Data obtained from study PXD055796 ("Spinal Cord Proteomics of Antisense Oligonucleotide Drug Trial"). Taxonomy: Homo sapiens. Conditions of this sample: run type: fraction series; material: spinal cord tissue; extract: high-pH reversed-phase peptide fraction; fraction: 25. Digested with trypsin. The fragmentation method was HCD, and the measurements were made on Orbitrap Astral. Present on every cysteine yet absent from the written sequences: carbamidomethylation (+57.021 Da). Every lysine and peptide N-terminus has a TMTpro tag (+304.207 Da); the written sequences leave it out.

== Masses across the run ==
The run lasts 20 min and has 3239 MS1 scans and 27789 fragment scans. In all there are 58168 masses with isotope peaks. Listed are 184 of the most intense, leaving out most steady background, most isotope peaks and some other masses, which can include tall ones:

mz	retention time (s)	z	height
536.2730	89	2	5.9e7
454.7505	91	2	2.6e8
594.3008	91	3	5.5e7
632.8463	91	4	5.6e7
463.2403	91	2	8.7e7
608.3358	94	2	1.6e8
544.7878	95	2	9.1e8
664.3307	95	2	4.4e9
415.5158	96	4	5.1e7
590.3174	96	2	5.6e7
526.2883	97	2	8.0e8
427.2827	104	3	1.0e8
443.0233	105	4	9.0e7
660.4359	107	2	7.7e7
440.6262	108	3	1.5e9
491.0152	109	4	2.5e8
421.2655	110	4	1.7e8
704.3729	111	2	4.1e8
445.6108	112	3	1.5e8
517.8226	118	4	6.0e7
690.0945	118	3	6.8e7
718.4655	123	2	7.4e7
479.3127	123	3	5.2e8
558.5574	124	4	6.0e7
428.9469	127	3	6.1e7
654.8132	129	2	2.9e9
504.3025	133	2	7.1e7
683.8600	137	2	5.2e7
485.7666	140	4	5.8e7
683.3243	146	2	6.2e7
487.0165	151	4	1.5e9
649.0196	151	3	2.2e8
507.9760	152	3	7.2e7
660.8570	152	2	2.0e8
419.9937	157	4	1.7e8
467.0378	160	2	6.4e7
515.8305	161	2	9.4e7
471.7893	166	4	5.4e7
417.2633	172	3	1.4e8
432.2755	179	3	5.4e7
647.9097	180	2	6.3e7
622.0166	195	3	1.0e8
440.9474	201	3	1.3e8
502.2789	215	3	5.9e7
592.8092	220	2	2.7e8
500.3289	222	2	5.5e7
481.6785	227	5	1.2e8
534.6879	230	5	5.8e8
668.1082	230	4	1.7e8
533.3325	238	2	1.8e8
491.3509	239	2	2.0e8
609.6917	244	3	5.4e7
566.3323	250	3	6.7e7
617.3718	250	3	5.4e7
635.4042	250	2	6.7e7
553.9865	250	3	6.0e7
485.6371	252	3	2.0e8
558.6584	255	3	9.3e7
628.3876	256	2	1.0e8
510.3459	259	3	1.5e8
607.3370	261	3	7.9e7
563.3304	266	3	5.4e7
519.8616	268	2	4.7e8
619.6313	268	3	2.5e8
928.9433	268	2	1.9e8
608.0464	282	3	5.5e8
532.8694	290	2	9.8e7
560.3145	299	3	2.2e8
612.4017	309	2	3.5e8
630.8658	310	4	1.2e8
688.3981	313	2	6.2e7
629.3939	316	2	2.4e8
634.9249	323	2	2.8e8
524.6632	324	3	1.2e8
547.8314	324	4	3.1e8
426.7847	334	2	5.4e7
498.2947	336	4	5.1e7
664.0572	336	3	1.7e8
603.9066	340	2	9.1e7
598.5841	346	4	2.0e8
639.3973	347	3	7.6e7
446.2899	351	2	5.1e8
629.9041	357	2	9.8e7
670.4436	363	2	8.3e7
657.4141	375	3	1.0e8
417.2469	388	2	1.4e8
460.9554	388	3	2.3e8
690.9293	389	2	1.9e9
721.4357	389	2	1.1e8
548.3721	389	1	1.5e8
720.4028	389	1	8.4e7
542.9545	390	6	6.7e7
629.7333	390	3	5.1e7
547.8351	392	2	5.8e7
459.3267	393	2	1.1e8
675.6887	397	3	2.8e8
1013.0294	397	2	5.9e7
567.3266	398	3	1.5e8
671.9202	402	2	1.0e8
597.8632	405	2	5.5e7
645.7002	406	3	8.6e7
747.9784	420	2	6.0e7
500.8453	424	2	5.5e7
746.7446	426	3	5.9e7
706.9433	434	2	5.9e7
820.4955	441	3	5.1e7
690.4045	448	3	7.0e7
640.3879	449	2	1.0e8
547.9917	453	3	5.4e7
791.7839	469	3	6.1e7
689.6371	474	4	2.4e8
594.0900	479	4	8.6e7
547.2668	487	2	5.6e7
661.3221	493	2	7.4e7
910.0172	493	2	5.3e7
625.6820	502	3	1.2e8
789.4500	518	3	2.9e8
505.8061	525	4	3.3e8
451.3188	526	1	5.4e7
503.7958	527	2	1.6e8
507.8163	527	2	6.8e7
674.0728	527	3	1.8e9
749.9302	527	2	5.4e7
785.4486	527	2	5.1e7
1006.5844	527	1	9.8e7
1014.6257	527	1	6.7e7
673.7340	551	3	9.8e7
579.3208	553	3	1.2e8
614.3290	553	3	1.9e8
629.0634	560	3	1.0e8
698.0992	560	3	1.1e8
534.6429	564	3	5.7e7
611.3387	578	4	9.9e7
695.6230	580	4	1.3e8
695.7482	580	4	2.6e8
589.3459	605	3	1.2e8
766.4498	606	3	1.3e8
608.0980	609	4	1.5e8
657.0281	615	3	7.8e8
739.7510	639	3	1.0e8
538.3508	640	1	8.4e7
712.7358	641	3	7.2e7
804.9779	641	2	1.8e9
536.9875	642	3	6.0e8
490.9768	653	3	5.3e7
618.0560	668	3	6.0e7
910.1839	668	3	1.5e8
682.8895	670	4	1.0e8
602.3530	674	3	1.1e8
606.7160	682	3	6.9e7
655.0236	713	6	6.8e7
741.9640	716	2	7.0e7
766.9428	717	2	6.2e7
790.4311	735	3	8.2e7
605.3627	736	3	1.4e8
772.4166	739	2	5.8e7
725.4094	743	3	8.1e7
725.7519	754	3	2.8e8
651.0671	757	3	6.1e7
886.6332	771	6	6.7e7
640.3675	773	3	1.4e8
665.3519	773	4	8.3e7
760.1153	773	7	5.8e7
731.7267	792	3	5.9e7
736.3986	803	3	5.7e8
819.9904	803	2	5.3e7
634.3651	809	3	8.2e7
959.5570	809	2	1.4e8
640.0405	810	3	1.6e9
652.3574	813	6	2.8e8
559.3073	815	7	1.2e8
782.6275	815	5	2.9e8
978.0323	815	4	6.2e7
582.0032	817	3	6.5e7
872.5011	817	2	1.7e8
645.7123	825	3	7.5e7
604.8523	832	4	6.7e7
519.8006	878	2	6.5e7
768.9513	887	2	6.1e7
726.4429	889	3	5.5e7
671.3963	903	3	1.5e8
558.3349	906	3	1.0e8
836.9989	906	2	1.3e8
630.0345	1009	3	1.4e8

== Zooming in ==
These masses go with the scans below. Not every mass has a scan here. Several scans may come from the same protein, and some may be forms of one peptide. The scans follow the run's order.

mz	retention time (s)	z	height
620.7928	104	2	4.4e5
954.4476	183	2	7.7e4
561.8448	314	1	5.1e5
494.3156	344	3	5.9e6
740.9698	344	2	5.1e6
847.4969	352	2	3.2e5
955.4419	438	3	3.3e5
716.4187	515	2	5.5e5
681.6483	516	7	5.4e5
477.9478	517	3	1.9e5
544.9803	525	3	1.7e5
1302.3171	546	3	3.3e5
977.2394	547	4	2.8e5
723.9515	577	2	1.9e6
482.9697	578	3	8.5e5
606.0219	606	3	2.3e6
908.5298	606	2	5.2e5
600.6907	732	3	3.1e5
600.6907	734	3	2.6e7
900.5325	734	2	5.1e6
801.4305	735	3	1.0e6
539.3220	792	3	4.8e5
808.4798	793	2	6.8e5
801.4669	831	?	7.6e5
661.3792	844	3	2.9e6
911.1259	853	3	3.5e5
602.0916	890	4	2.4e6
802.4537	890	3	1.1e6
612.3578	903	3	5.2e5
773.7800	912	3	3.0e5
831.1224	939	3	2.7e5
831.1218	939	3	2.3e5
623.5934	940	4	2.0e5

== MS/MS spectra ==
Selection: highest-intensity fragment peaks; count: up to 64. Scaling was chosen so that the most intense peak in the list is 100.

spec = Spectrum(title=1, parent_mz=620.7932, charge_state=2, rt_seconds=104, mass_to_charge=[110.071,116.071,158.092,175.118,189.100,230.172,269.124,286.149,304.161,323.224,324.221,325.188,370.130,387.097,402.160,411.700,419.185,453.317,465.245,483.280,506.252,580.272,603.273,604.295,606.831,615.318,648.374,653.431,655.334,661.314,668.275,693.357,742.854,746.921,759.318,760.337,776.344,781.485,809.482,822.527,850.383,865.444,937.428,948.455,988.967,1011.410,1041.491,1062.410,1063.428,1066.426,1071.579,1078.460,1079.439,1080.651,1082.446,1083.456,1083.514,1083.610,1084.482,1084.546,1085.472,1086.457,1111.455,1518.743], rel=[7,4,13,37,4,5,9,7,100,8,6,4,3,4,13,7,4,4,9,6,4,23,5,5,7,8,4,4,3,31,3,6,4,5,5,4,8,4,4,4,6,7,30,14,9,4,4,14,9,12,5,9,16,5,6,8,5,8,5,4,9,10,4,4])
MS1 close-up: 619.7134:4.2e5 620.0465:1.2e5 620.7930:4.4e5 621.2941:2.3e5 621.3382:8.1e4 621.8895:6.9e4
Peak annotations: 175.12 = y(1) +R | 304.16 = y(2) +E | 419.19 = y(3) +D | 661.31 = y(5) +LE | 776.34 = y(6) +D | 465.25 = b(1) +C | 580.27 = b(2) +D | 693.36 = b(3) +L | 937.43 = b(5) +ED | 158.09 = y(1)-17 | 286.15 = y(2)-18 | 402.16 = y(3)-17 | 759.32 = y(6)-17
Suggested sequence: CDLEDER
Est. probability: 99%
Protein: Ras-related protein Rap-1A (RAP1A, P62834) (or a close relative)

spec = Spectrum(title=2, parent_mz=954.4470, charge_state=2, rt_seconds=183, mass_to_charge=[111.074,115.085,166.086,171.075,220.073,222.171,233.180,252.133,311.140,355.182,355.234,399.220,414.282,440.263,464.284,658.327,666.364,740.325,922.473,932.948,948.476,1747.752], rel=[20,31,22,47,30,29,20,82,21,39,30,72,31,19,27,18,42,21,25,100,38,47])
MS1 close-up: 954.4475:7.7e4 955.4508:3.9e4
Peak annotations: 658.33 = y(5) | 948.48 = b(6)
Suggested sequence: AENEEAAACPAWER
Est. probability: 60%
Lower-ranked matches: anything else 40%
Protein: Microtubule-associated protein 1A (MAP1A, P78559), if the peptide is right

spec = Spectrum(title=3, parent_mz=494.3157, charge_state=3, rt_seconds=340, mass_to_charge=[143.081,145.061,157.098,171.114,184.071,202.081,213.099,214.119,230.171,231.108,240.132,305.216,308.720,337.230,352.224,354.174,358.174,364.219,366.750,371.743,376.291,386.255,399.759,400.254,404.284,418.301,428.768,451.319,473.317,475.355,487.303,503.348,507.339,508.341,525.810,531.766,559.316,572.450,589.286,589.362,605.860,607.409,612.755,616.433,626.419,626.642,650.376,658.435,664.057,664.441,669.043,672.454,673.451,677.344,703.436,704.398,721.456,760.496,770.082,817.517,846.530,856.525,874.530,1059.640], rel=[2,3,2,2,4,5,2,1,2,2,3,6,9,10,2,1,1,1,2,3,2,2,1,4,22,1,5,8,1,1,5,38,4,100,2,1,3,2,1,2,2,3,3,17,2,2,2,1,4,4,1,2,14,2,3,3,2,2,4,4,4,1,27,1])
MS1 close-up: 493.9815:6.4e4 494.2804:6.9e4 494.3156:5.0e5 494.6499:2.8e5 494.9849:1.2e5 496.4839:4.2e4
Peak annotations: 451.32 = y(1) +K | 508.34 = y(2) +G | 607.41 = y(3) +V | 664.44 = y(4) +G | 721.46 = y(5) +G | 404.28 = b(1) +V | 503.35 = b(2) +V | 616.43 = b(3) +L | 673.45 = b(4) +G | 760.50 = b(5) +S | 817.52 = b(6) +G | 874.53 = b(7) +G | 1059.64 = y(9)-18 | 856.53 = b(7)-18 | 376.29 = a(1) | 475.36 = a(2) | 846.53 = a(7) | 145.06 = int(GS) | 157.10 = int(GV) | 171.11 = int(LG) | 184.07 = int(GSG-18) | 202.08 = int(GSG) | 214.12 = int(GGV) | 305.22 = whole tag
Suggested sequence: VVLGSGGVGK
Est. probability: 99%
Protein: Ras-related protein Rap-1A (RAP1A, P62834) (or a close relative)

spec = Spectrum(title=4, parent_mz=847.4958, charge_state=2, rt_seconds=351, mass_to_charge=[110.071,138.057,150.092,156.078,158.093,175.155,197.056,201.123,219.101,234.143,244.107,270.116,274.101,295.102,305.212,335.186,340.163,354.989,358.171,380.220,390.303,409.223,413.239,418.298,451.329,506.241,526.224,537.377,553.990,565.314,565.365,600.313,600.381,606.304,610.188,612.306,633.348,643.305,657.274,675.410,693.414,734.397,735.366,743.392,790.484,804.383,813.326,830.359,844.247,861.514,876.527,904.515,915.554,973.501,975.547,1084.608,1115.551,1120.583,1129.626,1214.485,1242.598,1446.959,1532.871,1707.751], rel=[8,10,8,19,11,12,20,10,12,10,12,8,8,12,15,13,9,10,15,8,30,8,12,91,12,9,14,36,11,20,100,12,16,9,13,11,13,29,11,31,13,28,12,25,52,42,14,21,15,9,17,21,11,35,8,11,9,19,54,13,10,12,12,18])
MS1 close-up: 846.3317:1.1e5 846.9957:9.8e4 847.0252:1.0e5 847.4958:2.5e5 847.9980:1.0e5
Peak annotations: 451.33 = y(1) +K | 693.41 = y(3) +QN | 790.48 = y(4) +P | 861.51 = y(5) +A | 975.55 = y(6) +N | 565.31 = y(8)^2 +PG | 418.30 = b(1) +L | 565.37 = b(2) +F | 904.52 = b(6) | 1129.63 = b(8) +PQ | 675.41 = y(3)-18 | 390.30 = a(1) | 537.38 = a(2) | 876.53 = a(6) | 340.16 = int(PQN) | 305.21 = whole tag
Suggested sequence: LFPGNAPQNK
Est. probability: 99%
Protein: Microtubule-associated protein 1A (MAP1A, P78559)

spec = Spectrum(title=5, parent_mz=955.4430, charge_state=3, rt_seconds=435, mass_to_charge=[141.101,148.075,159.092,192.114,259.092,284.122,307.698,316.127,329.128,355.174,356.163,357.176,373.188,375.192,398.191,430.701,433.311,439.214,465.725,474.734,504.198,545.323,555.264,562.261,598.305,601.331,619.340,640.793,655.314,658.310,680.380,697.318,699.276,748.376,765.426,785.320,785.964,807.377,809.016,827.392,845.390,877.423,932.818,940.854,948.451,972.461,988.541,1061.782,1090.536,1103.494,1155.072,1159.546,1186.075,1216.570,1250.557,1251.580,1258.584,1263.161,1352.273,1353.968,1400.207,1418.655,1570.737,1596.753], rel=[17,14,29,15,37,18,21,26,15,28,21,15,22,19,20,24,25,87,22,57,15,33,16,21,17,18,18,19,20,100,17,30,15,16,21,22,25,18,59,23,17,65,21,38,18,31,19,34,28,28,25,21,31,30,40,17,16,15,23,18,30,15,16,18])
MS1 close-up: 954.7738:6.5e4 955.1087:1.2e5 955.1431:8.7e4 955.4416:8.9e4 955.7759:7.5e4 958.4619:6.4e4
Peak annotations: 375.19 = y(3) +AER | 658.31 = y(6) +PEG | 972.46 = y(9) +GAW | 619.34 = b(3) +AEN | 748.38 = b(4) +E | 877.42 = b(5) +E | 948.45 = b(6) +A | 1090.54 = b(8) +AA | 1250.56 = b(9) +C | 1418.66 = b(11) +PA | 601.33 = b(3)-18 | 284.12 = int(PEG) | 329.13 = int(ACP) | 355.17 = int(PAW) | 159.09 = immonium W
Suggested sequence: AENEEAAACPAWERGAWPEGAER via the M+3 peak
Est. probability: 75%
Lower-ranked matches: anything else 25%
Protein: Microtubule-associated protein 1A (MAP1A, P78559), if the peptide is right

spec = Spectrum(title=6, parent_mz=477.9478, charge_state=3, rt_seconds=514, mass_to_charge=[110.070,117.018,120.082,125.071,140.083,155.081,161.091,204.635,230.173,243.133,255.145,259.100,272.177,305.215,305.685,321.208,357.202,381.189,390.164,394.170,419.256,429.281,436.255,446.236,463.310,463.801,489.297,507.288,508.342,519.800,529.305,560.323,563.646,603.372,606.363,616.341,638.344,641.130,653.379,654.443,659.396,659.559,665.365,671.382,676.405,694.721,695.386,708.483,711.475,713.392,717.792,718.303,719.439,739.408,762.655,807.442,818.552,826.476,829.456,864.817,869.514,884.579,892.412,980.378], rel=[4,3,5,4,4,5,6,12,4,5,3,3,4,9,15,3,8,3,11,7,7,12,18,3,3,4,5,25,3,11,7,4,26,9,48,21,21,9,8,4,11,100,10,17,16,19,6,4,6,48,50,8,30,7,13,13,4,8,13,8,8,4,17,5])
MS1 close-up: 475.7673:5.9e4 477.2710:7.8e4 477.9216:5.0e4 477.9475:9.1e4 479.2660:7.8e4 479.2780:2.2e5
Peak annotations: 272.18 = y(2) +PR | 446.24 = y(4) +SS | 616.34 = y(6) +GL | 713.39 = y(7) +P | 357.20 = y(7)^2 | 826.48 = y(8) +L | 436.26 = b(1) +M | 507.29 = b(2) +A | 606.36 = b(3) +V | 719.44 = b(4) +L | 255.15 = y(2)-17 | 695.39 = y(7)-18 | 305.22 = whole tag
Suggested sequence: MAVLPGLSSPR
Est. probability: 99%
Protein: N-acetylaspartylglutamate synthase A (RIMKLA, Q8IXN7)

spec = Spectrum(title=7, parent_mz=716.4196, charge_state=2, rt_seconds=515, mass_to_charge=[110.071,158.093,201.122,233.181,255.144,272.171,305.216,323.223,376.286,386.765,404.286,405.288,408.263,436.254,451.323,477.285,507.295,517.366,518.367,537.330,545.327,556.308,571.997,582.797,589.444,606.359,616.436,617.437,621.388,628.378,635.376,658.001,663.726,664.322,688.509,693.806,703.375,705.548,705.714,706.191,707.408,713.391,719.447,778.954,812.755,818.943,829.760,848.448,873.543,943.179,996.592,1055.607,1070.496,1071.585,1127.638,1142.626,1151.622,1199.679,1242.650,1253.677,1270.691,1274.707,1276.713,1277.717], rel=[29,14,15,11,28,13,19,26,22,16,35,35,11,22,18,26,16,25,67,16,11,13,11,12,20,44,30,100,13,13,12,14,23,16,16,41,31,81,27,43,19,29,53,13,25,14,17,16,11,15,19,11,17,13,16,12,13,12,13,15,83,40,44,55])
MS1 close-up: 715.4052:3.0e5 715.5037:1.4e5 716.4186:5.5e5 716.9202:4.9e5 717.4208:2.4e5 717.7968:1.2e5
The same neutral mass as scan 6, at another charge and at about the same time. Shared peaks include that scan's b(1), b(2), b(3), b(4), y(2) and y(7).
Peak annotations: 272.17 = y(2) +PR | 713.39 = y(7) | 996.59 = y(10) +AVL | 436.25 = b(1) +M | 507.30 = b(2) +A | 606.36 = b(3) +V | 719.45 = b(4) +L | 158.09 = y(1)-17 | 255.14 = y(2)-17 | 1055.61 = b(8)-18 | 408.26 = a(1) | 707.41 = prec-18^2 | 305.22 = whole tag
Suggested sequence: MAVLPGLSSPR
Est. probability: 99%
Protein: N-acetylaspartylglutamate synthase A (RIMKLA, Q8IXN7)

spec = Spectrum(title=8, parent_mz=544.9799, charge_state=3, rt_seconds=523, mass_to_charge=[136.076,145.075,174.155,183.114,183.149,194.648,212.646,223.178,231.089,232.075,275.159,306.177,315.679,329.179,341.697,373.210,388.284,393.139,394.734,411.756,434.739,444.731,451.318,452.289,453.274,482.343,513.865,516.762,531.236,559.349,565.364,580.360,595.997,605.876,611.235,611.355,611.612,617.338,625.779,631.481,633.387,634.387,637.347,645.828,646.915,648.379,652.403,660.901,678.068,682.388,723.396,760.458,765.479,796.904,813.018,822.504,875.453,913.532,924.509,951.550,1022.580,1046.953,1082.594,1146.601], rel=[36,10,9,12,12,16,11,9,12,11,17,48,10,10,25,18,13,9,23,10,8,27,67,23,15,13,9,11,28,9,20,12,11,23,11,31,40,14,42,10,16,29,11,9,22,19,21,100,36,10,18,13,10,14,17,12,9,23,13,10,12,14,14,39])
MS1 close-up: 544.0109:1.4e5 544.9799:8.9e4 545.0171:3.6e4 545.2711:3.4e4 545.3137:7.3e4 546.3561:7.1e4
Peak annotations: 451.32 = y(1) +K | 611.36 = y(2) +C | 306.18 = y(2)^2 | 682.39 = y(3) +A | 341.70 = y(3)^2 | 452.29 = b(1) +F | 565.36 = b(2) +I | 652.40 = b(3) +S | 765.48 = b(4) +L | 822.50 = b(5) +G | 951.55 = b(6) +E | 1022.58 = b(7) +A | 634.39 = b(3)-18
Suggested sequence: FISLGEACK
Est. probability: 99%
Protein: Complement C3 (C3, P01024)

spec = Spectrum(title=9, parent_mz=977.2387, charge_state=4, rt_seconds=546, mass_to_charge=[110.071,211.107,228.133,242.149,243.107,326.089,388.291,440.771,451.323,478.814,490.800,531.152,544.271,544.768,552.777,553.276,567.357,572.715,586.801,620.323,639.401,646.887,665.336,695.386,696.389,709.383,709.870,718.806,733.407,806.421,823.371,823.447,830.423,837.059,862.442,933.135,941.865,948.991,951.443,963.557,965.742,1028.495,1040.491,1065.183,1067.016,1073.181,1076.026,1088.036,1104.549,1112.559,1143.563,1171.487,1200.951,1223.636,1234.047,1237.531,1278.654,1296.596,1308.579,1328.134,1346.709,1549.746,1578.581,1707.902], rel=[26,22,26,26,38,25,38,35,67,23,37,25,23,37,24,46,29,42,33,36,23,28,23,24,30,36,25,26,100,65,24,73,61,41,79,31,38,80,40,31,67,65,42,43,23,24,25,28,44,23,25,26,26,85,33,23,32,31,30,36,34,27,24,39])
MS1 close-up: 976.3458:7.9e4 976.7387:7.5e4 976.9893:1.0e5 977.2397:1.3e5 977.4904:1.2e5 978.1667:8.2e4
Peak annotations: 451.32 = y(1) +K | 695.39 = y(3) +ED | 823.45 = y(4) +Q | 620.32 = b(3) +DEA | 733.41 = b(4) +L | 862.44 = b(5) +E | 1104.55 = b(7) +QN | 806.42 = y(4)-17 | 110.07 = immonium H | 696.39 = y(3) M+1
Suggested sequence: DEALEQNIQALEENHQTQEQESLVQEDK via the M+2 peak
Est. probability: 85%
Lower-ranked matches: anything else 15%
Protein: Microtubule-associated protein 1A (MAP1A, P78559)

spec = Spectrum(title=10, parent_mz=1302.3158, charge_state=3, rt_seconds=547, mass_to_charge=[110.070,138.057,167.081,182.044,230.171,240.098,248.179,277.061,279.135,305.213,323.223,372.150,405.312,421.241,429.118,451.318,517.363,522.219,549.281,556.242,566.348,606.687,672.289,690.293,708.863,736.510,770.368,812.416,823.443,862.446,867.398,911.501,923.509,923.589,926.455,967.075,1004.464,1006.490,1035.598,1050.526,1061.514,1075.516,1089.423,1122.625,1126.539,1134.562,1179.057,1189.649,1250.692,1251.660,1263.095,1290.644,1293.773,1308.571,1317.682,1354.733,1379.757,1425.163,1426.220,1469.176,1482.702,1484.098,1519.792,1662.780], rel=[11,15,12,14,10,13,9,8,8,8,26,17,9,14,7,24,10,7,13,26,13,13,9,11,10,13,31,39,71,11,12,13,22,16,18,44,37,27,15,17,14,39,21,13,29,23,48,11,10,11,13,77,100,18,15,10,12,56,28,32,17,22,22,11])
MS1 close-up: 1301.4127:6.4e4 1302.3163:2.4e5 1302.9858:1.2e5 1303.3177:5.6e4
Peak annotations: 451.32 = y(1) +K | 566.35 = y(2) +D | 823.44 = y(4) +QE | 1035.60 = y(6) +LV | 1122.63 = y(7) +S | 1251.66 = y(8) +E | 549.28 = b(2) +DE | 862.45 = b(5) +ALE | 1134.56 = b(17)^2 | 1263.10 = b(19)^2 +QE | 1179.06 = y(17)-18^2 | 1075.52 = b(16)-17^2 | 1482.70 = b(23)-18^2 | 372.15 = int(EQN) | 110.07 = immonium H | 305.21 = whole tag
Suggested sequence: DEALEQNIQALEENHQTQEQESLVQEDK via the M+1 peak
Est. probability: 90%
Protein: Microtubule-associated protein 1A (MAP1A, P78559)

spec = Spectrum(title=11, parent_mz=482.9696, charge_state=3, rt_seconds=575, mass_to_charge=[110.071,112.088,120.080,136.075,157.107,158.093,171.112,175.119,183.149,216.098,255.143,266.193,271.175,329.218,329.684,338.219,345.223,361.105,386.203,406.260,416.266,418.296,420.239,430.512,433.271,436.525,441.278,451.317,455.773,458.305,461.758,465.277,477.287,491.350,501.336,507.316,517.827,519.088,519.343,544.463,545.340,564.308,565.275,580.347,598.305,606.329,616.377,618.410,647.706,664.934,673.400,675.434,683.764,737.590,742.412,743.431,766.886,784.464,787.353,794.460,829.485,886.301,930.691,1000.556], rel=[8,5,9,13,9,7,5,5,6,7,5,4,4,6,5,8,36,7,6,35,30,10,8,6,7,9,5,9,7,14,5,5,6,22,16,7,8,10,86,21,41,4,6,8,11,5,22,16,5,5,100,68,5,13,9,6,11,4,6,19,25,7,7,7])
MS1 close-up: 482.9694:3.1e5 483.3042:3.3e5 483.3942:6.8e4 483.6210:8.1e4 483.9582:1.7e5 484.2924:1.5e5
Peak annotations: 175.12 = y(1) +R | 345.22 = y(3) +GL | 458.31 = y(4) +L | 545.34 = y(5) +S | 616.38 = y(6) +A | 673.40 = y(7) +G | 829.49 = y(9) +GV | 406.26 = b(1) +T | 519.34 = b(2) +L | 618.41 = b(3) +V | 675.43 = b(4) +G | 157.11 = y(1)-18 | 158.09 = y(1)-17 | 271.18 = y(2)-17 | 441.28 = y(4)-17 | 455.77 = y(10)-18^2 | 501.34 = b(2)-18 | 491.35 = a(2) | 477.29 = prec-17^3 | 171.11 = int(LG) | 216.10 = int(GAS)
Suggested sequence: TLVGVGASLGLR
Est. probability: 99%
Protein: Thymidine phosphorylase (TYMP, P19971)

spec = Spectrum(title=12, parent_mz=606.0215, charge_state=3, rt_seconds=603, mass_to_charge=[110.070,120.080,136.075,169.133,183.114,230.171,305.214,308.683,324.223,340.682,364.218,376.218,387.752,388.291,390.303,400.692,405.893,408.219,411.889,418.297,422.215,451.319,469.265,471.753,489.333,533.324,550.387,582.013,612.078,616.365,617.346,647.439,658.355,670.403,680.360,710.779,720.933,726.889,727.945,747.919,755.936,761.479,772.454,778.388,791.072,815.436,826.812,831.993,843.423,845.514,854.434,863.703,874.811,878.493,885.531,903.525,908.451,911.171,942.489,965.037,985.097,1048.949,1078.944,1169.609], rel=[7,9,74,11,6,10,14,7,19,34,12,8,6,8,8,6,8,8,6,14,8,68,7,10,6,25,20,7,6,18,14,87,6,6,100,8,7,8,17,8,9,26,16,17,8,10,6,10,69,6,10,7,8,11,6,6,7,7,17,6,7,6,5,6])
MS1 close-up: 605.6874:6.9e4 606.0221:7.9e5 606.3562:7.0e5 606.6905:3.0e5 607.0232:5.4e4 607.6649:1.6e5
Peak annotations: 451.32 = y(1) +K | 550.39 = y(2) +V | 647.44 = y(3) +P | 324.22 = y(3)^2 | 761.48 = y(4) +N | 418.30 = b(1) +L | 533.32 = b(2) +D | 680.36 = b(3) +M[+15.9949] | 843.42 = b(4) +Y | 942.49 = b(5) +V | 1169.61 = b(7) +LN | 616.37 = b(3)-64 | 878.49 = b(5)-64 | 390.30 = a(1) | 136.08 = immonium Y | 305.21 = whole tag
Suggested sequence: LDM[+15.9949]YVLNPVK
Est. probability: 99%
Protein: Microtubule-associated protein 1A (MAP1A, P78559)

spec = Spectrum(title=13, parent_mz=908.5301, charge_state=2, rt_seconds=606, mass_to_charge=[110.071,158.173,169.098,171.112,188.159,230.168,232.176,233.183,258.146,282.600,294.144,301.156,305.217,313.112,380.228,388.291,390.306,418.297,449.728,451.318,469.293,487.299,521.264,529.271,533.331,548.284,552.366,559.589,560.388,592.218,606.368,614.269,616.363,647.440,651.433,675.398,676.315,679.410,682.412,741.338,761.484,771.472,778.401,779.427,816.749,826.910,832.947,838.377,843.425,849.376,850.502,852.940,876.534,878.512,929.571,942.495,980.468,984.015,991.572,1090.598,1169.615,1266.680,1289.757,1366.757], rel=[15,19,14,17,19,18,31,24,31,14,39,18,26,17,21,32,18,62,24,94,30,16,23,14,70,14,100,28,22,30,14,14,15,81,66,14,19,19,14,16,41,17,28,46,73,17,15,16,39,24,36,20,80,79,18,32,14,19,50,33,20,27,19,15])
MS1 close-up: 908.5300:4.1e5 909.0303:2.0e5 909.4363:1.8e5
Same neutral mass as scan 12, in a different charge state and at about the same time. The peaks in common include that scan's b(1), b(2), b(4), b(5), b(7), y(1), y(3) and y(4).
Peak annotations: 451.32 = y(1) +K | 647.44 = y(3) +PV | 761.48 = y(4) +N | 418.30 = b(1) +L | 533.33 = b(2) +D | 843.43 = b(4) +M[+15.9949]Y | 942.50 = b(5) +V | 1169.62 = b(7) +LN | 1266.68 = b(8) +P | 616.36 = b(3)-64 | 779.43 = b(4)-64 | 991.57 = b(6)-64 | 390.31 = a(1) | 876.53 = prec-64^2 | 305.22 = whole tag
Suggested sequence: LDM[+15.9949]YVLNPVK
Est. probability: 99%
Protein: Microtubule-associated protein 1A (MAP1A, P78559)

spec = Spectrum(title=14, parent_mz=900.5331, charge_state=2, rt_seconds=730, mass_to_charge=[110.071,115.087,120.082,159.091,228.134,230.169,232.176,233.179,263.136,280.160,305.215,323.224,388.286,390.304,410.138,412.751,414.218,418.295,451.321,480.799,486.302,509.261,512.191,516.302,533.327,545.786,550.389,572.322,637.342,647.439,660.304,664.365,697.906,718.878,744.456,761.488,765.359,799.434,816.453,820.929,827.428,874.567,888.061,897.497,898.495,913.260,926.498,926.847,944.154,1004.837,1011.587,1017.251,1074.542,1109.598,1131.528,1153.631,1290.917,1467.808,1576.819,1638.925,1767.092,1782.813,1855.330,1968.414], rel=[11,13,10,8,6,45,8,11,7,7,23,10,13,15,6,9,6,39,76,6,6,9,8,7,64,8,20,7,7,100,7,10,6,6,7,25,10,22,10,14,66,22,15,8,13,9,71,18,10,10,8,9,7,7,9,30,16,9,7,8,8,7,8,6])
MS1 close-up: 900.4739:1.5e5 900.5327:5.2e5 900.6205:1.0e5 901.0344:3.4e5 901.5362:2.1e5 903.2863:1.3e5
Against scan 12, this peptide measures about 15.99 Da lighter. The peaks in common include that scan's b(1), b(2), y(1), y(2), y(3) and y(4). Moved by the same mass: scan 12's b(3) to 664.37, b(4) to 827.43, b(5) to 926.50, b(7) to 1153.63.
Peak annotations: 451.32 = y(1) +K | 550.39 = y(2) +V | 647.44 = y(3) +P | 761.49 = y(4) +N | 874.57 = y(5) +L | 418.30 = b(1) +L | 533.33 = b(2) +D | 664.37 = b(3) +M | 827.43 = b(4) +Y | 926.50 = b(5) +V | 1153.63 = b(7) +LN | 744.46 = y(4)-17 | 390.30 = a(1) | 799.43 = a(4) | 228.13 = int(LN) | 410.14 = int(DMY) | 305.22 = whole tag
Suggested sequence: LDMYVLNPVK
Est. probability: 99%
Protein: Microtubule-associated protein 1A (MAP1A, P78559)

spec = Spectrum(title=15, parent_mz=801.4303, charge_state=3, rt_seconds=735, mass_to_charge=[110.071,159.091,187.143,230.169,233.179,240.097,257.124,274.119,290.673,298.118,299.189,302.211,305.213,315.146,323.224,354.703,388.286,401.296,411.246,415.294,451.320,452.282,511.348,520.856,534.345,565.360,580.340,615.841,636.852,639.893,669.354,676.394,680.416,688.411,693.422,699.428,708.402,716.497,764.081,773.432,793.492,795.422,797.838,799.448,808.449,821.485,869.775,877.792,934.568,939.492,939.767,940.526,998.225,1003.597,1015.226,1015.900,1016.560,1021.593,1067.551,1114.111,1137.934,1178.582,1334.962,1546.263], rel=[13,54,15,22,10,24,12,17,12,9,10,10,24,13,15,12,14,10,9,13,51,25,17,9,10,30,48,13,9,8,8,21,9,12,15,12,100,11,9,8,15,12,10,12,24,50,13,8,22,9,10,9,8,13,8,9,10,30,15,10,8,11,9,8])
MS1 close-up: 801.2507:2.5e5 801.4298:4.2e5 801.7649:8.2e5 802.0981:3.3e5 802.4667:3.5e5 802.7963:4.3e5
Peak annotations: 451.32 = y(1) +K | 565.36 = y(2) +N | 693.42 = y(3) +Q | 808.45 = y(4) +D | 939.49 = y(5) +M | 1067.55 = y(6) +Q | 452.28 = b(1) +F | 580.34 = b(2) +Q | 708.40 = b(3) +Q | 821.49 = b(4) +I | 934.57 = b(5) +L | 1021.59 = b(6) +S | 676.39 = y(3)-17 | 1178.58 = y(7)-17 | 1003.60 = b(6)-18 | 793.49 = a(4) | 795.42 = prec-18^3 | 257.12 = int(QQ) | 274.12 = int(SW) | 315.15 = int(WQ) | 159.09 = immonium W | 305.21 = whole tag
Suggested sequence: FQQILSWQQMDQNK
Est. probability: 99%
Protein: E3 ubiquitin-protein ligase LRSAM1 (LRSAM1, Q6UWE0)

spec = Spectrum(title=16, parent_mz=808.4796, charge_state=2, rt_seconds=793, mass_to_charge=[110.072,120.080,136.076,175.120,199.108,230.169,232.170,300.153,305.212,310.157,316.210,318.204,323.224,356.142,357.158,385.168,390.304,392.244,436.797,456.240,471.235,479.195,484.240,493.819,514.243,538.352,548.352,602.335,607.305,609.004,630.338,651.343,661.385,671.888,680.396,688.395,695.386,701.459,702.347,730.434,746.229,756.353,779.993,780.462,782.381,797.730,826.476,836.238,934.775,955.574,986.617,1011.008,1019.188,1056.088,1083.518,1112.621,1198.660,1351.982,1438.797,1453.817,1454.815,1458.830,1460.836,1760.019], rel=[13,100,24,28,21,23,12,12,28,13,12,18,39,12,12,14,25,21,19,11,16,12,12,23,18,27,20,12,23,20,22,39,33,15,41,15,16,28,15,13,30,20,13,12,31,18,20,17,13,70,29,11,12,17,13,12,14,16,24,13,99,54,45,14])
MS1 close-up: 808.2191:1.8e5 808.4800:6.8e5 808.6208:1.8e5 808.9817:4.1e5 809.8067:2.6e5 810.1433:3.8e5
Peak annotations: 175.12 = y(1) +R | 630.34 = y(5) | 955.57 = y(8) +LLV | 1198.66 = y(10) +QD | 661.39 = b(3) +LQD | 986.62 = b(6) +LLV | 514.24 = y(4)-17 | 390.30 = a(1) | 305.21 = whole tag
Suggested sequence: LQDLLVVPMQR
Est. probability: 90%
Protein: Guanine nucleotide exchange factor VAV2 (VAV2, P52735)

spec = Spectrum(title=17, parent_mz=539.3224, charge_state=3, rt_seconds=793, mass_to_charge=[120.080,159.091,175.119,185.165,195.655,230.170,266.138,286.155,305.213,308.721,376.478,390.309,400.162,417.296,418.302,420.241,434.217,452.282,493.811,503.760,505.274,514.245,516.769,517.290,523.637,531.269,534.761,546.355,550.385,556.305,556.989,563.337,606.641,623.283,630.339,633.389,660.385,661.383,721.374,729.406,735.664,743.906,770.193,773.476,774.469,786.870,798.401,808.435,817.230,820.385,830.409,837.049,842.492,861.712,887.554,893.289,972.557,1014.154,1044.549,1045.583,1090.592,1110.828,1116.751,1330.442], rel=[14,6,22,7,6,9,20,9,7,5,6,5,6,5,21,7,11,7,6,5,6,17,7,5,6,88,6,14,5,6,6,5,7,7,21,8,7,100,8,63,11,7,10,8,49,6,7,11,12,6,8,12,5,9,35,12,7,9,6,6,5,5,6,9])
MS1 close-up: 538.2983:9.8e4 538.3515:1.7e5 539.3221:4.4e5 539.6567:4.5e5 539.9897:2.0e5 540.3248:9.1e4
The same neutral mass as scan 16, in a different charge state and at about the same time. Recurring here: scan 16's b(3), y(1) and y(5).
Peak annotations: 175.12 = y(1) +R | 434.22 = y(3) +MQ | 531.27 = y(4) +P | 266.14 = y(4)^2 | 630.34 = y(5) +V | 729.41 = y(6) +V | 842.49 = y(7) +L | 418.30 = b(1) +L | 546.36 = b(2) +Q | 661.38 = b(3) +D | 774.47 = b(4) +L | 887.55 = b(5) +L | 514.25 = y(4)-17 | 633.39 = a(3) | 305.21 = whole tag
Suggested sequence: LQDLLVVPMQR
Est. probability: 99%
Protein: Guanine nucleotide exchange factor VAV2 (VAV2, P52735)

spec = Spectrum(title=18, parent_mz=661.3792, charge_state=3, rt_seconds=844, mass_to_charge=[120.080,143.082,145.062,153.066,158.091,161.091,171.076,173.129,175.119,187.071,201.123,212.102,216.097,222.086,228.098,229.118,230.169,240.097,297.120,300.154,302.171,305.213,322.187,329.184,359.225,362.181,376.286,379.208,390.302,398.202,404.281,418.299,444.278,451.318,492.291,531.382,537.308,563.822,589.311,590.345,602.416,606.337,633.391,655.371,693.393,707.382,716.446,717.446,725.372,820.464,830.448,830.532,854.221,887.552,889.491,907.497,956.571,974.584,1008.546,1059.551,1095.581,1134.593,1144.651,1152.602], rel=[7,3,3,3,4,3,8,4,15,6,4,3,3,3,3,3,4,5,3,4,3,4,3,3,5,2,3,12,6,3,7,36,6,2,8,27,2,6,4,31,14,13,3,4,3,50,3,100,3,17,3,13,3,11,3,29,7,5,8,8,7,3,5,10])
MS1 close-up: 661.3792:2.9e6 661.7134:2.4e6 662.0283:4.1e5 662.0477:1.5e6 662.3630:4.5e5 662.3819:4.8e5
Peak annotations: 175.12 = y(1) +R | 322.19 = y(2) +F | 379.21 = y(3) +G | 492.29 = y(4) +L | 606.34 = y(5) +N | 707.38 = y(6) +T | 820.46 = y(7) +I | 907.50 = y(8) +S | 1008.55 = y(9) +T | 1095.58 = y(10) +S | 1152.60 = y(11) +G | 418.30 = b(1) +L | 531.38 = b(2) +I | 602.42 = b(3) +A | 717.45 = b(4) +D | 830.53 = b(5) +L | 887.55 = b(6) +G | 974.58 = b(7) +S | 158.09 = y(1)-17 | 362.18 = y(3)-17 | 589.31 = y(5)-17 | 889.49 = y(8)-18 | 1134.59 = y(11)-18 | 956.57 = b(7)-18 | 1144.65 = b(9)-18 | 390.30 = a(1) | 655.37 = prec-18^3 | 145.06 = int(GS) | 173.13 = int(SI-28) | 187.07 = int(AD) | 201.12 = int(SI) | 216.10 = int(TN) | 229.12 = int(DL) | 300.15 = int(IAD) | 302.17 = int(TSI) | 329.18 = int(ITN) | 120.08 = immonium F | 305.21 = whole tag
Suggested sequence: LIADLGSTSITNLGFR
Est. probability: 99%
Protein: Protein FAM3C (FAM3C, Q92520)

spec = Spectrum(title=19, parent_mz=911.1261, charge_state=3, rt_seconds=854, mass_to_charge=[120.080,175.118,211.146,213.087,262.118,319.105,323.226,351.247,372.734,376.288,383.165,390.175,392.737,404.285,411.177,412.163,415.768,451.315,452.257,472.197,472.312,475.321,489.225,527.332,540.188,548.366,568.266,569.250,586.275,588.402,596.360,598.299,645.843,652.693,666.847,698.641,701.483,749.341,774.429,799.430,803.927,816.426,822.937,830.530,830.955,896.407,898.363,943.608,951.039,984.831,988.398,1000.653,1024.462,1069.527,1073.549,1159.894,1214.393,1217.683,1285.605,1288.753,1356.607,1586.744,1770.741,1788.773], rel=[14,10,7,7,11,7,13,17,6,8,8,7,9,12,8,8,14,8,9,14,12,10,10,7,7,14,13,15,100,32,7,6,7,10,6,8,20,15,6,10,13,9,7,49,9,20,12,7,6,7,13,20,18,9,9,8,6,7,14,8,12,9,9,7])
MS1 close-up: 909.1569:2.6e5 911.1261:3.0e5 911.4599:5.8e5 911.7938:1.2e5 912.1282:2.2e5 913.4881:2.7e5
Peak annotations: 175.12 = y(1) +R | 489.23 = y(4) +PGC | 586.28 = y(5) +P | 749.34 = y(6) +Y | 896.41 = y(7) +F | 1024.46 = y(8) +Q | 1356.61 = y(11) +ANF | 1788.77 = y(16) | 404.29 = b(1) +V | 475.32 = b(2) +A | 588.40 = b(3) +L | 701.48 = b(4) +L | 830.53 = b(5) +E | 943.61 = b(6) +L | 1000.65 = b(7) +G | 1217.68 = b(9) +CG | 472.20 = y(4)-17 | 569.25 = y(5)-17 | 1770.74 = y(16)-18 | 376.29 = a(1) | 262.12 = int(NF) | 319.11 = int(CGT) | 390.18 = int(NFQ) | 412.16 = int(PPGC) | 120.08 = immonium F
Suggested sequence: VALLELGCGTGANFQFYPPGCR
Est. probability: 99%
Protein: Thiol S-methyltransferase TMT1B (TMT1B, Q6UX53)

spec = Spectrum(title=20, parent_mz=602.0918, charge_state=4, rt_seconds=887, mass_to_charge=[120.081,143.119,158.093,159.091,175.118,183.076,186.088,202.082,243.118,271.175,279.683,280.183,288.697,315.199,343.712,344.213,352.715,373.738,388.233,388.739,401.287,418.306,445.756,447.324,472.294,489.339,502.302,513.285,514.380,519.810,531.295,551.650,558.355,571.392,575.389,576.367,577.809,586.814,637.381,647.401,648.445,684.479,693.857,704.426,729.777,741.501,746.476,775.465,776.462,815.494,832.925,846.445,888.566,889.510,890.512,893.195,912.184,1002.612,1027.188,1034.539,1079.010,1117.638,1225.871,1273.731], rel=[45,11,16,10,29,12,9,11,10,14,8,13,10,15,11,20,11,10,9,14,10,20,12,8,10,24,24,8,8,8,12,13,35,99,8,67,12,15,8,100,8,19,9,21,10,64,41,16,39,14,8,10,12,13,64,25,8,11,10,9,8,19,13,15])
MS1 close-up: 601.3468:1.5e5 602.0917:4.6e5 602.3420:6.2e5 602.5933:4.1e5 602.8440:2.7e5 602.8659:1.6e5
Peak annotations: 175.12 = y(1) +R | 401.29 = y(3) +LL | 514.38 = y(4) +L | 571.39 = y(5) +G | 684.48 = y(6) +L | 741.50 = y(7) +G | 888.57 = y(8) +F | 1002.61 = y(9) +N | 1117.64 = y(10) +D | 1273.73 = y(12) +GV | 576.37 = b(3) +GLT | 647.40 = b(4) +A | 746.48 = b(5) +V | 158.09 = y(1)-17 | 271.18 = y(2)-17 | 558.36 = b(3)-18 | 815.49 = b(6)-18 | 447.32 = a(2) | 186.09 = int(NA) | 202.08 = int(SN) | 120.08 = immonium F
Suggested sequence: GLTAVSNNAGVDNFGLGLLLR
Est. probability: 99%
Protein: Succinyl-CoA:3-ketoacid coenzyme A transferase 1, mitochondrial (OXCT1, P55809)

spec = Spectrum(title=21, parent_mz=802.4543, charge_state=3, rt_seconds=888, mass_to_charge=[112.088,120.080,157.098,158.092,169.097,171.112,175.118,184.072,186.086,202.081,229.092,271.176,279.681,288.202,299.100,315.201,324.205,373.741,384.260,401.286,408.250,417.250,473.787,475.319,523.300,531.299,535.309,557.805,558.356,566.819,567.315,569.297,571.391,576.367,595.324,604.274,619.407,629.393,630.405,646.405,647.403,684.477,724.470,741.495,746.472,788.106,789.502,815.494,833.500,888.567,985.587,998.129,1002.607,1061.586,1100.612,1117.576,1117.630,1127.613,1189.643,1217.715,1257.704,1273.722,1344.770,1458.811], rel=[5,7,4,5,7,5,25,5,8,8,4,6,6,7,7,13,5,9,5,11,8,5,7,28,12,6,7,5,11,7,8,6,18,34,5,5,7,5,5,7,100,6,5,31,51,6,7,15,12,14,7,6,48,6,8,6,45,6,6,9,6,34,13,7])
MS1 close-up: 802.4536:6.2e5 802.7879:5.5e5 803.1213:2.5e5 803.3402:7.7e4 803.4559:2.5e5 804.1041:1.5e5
Same neutral mass as scan 20, in a different charge state and at about the same time. Recurring here: that scan's y(3), y(5), y(6), y(7), y(8), y(9), y(10) and y(12).
Peak annotations: 175.12 = y(1) +R | 288.20 = y(2) +L | 401.29 = y(3) +L | 571.39 = y(5) +GL | 684.48 = y(6) +L | 741.50 = y(7) +G | 888.57 = y(8) +F | 1002.61 = y(9) +N | 1117.63 = y(10) +D | 1273.72 = y(12) +GV | 1344.77 = y(13) +A | 1458.81 = y(14) +N | 475.32 = b(2) +GL | 576.37 = b(3) +T | 647.40 = b(4) +A | 746.47 = b(5) +V | 833.50 = b(6) +S | 1061.59 = b(8) +NN | 1189.64 = b(10) +AG | 158.09 = y(1)-17 | 271.18 = y(2)-17 | 384.26 = y(3)-17 | 724.47 = y(7)-17 | 985.59 = y(9)-17 | 1100.61 = y(10)-17 | 558.36 = b(3)-18 | 629.39 = b(4)-18 | 815.49 = b(6)-18 | 619.41 = a(4) | 157.10 = int(GV) | 171.11 = int(AV) | 184.07 = int(SN-18) | 186.09 = int(NA) | 202.08 = int(SN) | 229.09 = int(NN) | 112.09 = immonium R-17 | 120.08 = immonium F
Suggested sequence: GLTAVSNNAGVDNFGLGLLLR
Est. probability: 99%
Protein: Succinyl-CoA:3-ketoacid coenzyme A transferase 1, mitochondrial (OXCT1, P55809)

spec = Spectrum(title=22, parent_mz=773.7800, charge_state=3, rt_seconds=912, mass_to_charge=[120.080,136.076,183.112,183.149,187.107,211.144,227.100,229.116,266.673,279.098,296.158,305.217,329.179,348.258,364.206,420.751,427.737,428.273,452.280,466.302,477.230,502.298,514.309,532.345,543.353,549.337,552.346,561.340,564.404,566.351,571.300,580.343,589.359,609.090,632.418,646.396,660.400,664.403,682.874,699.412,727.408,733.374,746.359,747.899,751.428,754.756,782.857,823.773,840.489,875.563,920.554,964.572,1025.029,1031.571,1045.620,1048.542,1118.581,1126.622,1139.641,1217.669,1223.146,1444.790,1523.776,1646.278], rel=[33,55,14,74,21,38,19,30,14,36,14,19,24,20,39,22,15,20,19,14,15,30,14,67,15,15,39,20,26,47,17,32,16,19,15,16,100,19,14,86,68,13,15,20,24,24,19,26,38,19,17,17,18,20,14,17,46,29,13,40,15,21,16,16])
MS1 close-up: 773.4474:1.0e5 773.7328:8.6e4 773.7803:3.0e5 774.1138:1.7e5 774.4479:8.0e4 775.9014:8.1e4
Peak annotations: 566.35 = y(2) +DK | 875.56 = y(5) +PIV | 452.28 = b(1) +F | 580.34 = b(2) +Q | 727.41 = b(3) +F | 840.49 = b(4) +L | 1118.58 = b(6) +YD | 1217.67 = b(7) +V | 1444.79 = b(9) +QV | 552.35 = a(2) | 699.41 = a(3) | 120.08 = immonium F | 136.08 = immonium Y | 305.22 = whole tag
Suggested sequence: FQFLYDVQVPIVDK
Est. probability: 99%
Protein: Monofunctional C1-tetrahydrofolate synthase, mitochondrial (MTHFD1L, Q6UB35)

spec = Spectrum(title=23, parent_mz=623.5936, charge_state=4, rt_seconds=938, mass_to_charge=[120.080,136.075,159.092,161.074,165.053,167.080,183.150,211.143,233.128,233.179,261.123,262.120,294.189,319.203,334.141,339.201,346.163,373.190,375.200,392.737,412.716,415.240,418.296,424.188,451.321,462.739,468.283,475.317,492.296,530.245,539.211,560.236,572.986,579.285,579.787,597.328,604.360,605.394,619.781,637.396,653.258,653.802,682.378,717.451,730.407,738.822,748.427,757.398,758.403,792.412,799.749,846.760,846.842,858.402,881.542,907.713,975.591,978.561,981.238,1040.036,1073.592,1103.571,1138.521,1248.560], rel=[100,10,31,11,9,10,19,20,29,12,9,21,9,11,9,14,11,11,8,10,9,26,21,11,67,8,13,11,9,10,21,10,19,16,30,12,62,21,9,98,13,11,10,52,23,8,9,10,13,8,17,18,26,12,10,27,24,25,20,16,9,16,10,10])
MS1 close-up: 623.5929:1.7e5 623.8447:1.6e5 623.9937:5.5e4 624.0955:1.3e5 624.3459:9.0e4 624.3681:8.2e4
Peak annotations: 451.32 = y(1) +K | 637.40 = y(2) +W | 319.20 = y(2)^2 | 975.59 = y(5) +PLQ | 757.40 = y(9)^2 | 418.30 = b(1) +L | 475.32 = b(2) +G | 604.36 = b(3) +E | 717.45 = b(4) +L | 978.56 = b(6) +FN | 748.43 = y(3)-17 | 1073.59 = y(6)-17 | 183.15 = int(PL-28) | 211.14 = int(PL) | 233.13 = int(PY-28) | 261.12 = int(PY) | 262.12 = int(FN) | 339.20 = int(PLQ) | 375.20 = int(LFN) | 424.19 = int(PYY) | 539.21 = int(PYYD) | 120.08 = immonium F | 136.08 = immonium Y | 159.09 = immonium W
Suggested sequence: LGELFNPYYDPLQWK
Est. probability: 99%
Protein: Secretogranin-1 (CHGB, P05060)

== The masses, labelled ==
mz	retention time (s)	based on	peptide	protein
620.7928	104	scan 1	CDLEDER	RAP1A (or a close relative)
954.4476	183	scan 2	AENEEAAACPAWER (uncertain)	MAP1A, if the peptide is right
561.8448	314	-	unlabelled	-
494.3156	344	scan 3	VVLGSGGVGK	RAP1A (or a close relative)
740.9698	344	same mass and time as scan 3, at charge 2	VVLGSGGVGK	RAP1A (or a close relative)
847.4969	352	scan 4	LFPGNAPQNK	MAP1A
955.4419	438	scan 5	AENEEAAACPAWERGAWPEGAER via the M+3 peak (uncertain)	MAP1A, if the peptide is right
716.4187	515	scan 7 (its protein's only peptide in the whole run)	MAVLPGLSSPR	RIMKLA (rests on one peptide)
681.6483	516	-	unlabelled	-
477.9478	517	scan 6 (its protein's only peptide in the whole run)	MAVLPGLSSPR	RIMKLA (rests on one peptide)
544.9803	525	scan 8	FISLGEACK	C3
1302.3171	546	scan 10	DEALEQNIQALEENHQTQEQESLVQEDK via the M+1 peak	MAP1A
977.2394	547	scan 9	DEALEQNIQALEENHQTQEQESLVQEDK via the M+2 peak	MAP1A
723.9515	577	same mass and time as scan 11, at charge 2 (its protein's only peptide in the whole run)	TLVGVGASLGLR	TYMP (rests on one peptide)
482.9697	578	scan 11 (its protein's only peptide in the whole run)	TLVGVGASLGLR	TYMP (rests on one peptide)
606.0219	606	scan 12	LDM[+15.9949]YVLNPVK	MAP1A
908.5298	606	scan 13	LDM[+15.9949]YVLNPVK	MAP1A
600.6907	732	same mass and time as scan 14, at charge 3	LDMYVLNPVK	MAP1A
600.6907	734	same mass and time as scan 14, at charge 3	LDMYVLNPVK	MAP1A
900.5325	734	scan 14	LDMYVLNPVK	MAP1A
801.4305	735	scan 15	FQQILSWQQMDQNK	LRSAM1
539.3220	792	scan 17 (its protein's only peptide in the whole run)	LQDLLVVPMQR	VAV2 (rests on one peptide)
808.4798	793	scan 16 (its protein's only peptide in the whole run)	LQDLLVVPMQR	VAV2 (rests on one peptide)
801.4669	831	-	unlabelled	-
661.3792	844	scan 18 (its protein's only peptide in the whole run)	LIADLGSTSITNLGFR	FAM3C (rests on one peptide)
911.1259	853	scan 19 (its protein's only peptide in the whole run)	VALLELGCGTGANFQFYPPGCR	TMT1B (rests on one peptide)
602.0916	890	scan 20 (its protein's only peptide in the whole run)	GLTAVSNNAGVDNFGLGLLLR	OXCT1 (rests on one peptide)
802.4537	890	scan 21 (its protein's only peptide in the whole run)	GLTAVSNNAGVDNFGLGLLLR	OXCT1 (rests on one peptide)
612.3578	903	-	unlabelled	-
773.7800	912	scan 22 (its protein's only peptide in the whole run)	FQFLYDVQVPIVDK	MTHFD1L (rests on one peptide)
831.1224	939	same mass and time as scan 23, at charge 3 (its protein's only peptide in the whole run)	LGELFNPYYDPLQWK	CHGB (rests on one peptide)
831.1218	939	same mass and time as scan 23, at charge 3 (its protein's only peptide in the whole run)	LGELFNPYYDPLQWK	CHGB (rests on one peptide)
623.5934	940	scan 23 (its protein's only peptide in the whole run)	LGELFNPYYDPLQWK	CHGB (rests on one peptide)

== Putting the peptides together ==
- Scans 1 and 3: 2 peptides of Ras-related protein Rap-1A (RAP1A, P62834). These scans cover residues 7-16 and 118-124 of its 184 residues. Each could also come from a close relative.
- Scans 4, 9, 10, 12, 13 and 14: 3 peptides of Microtubule-associated protein 1A (MAP1A, P78559). These scans cover residues 198-207, 266-275 and 1562-1589 of its 2803 residues. Scans 2 and 5 may belong here too.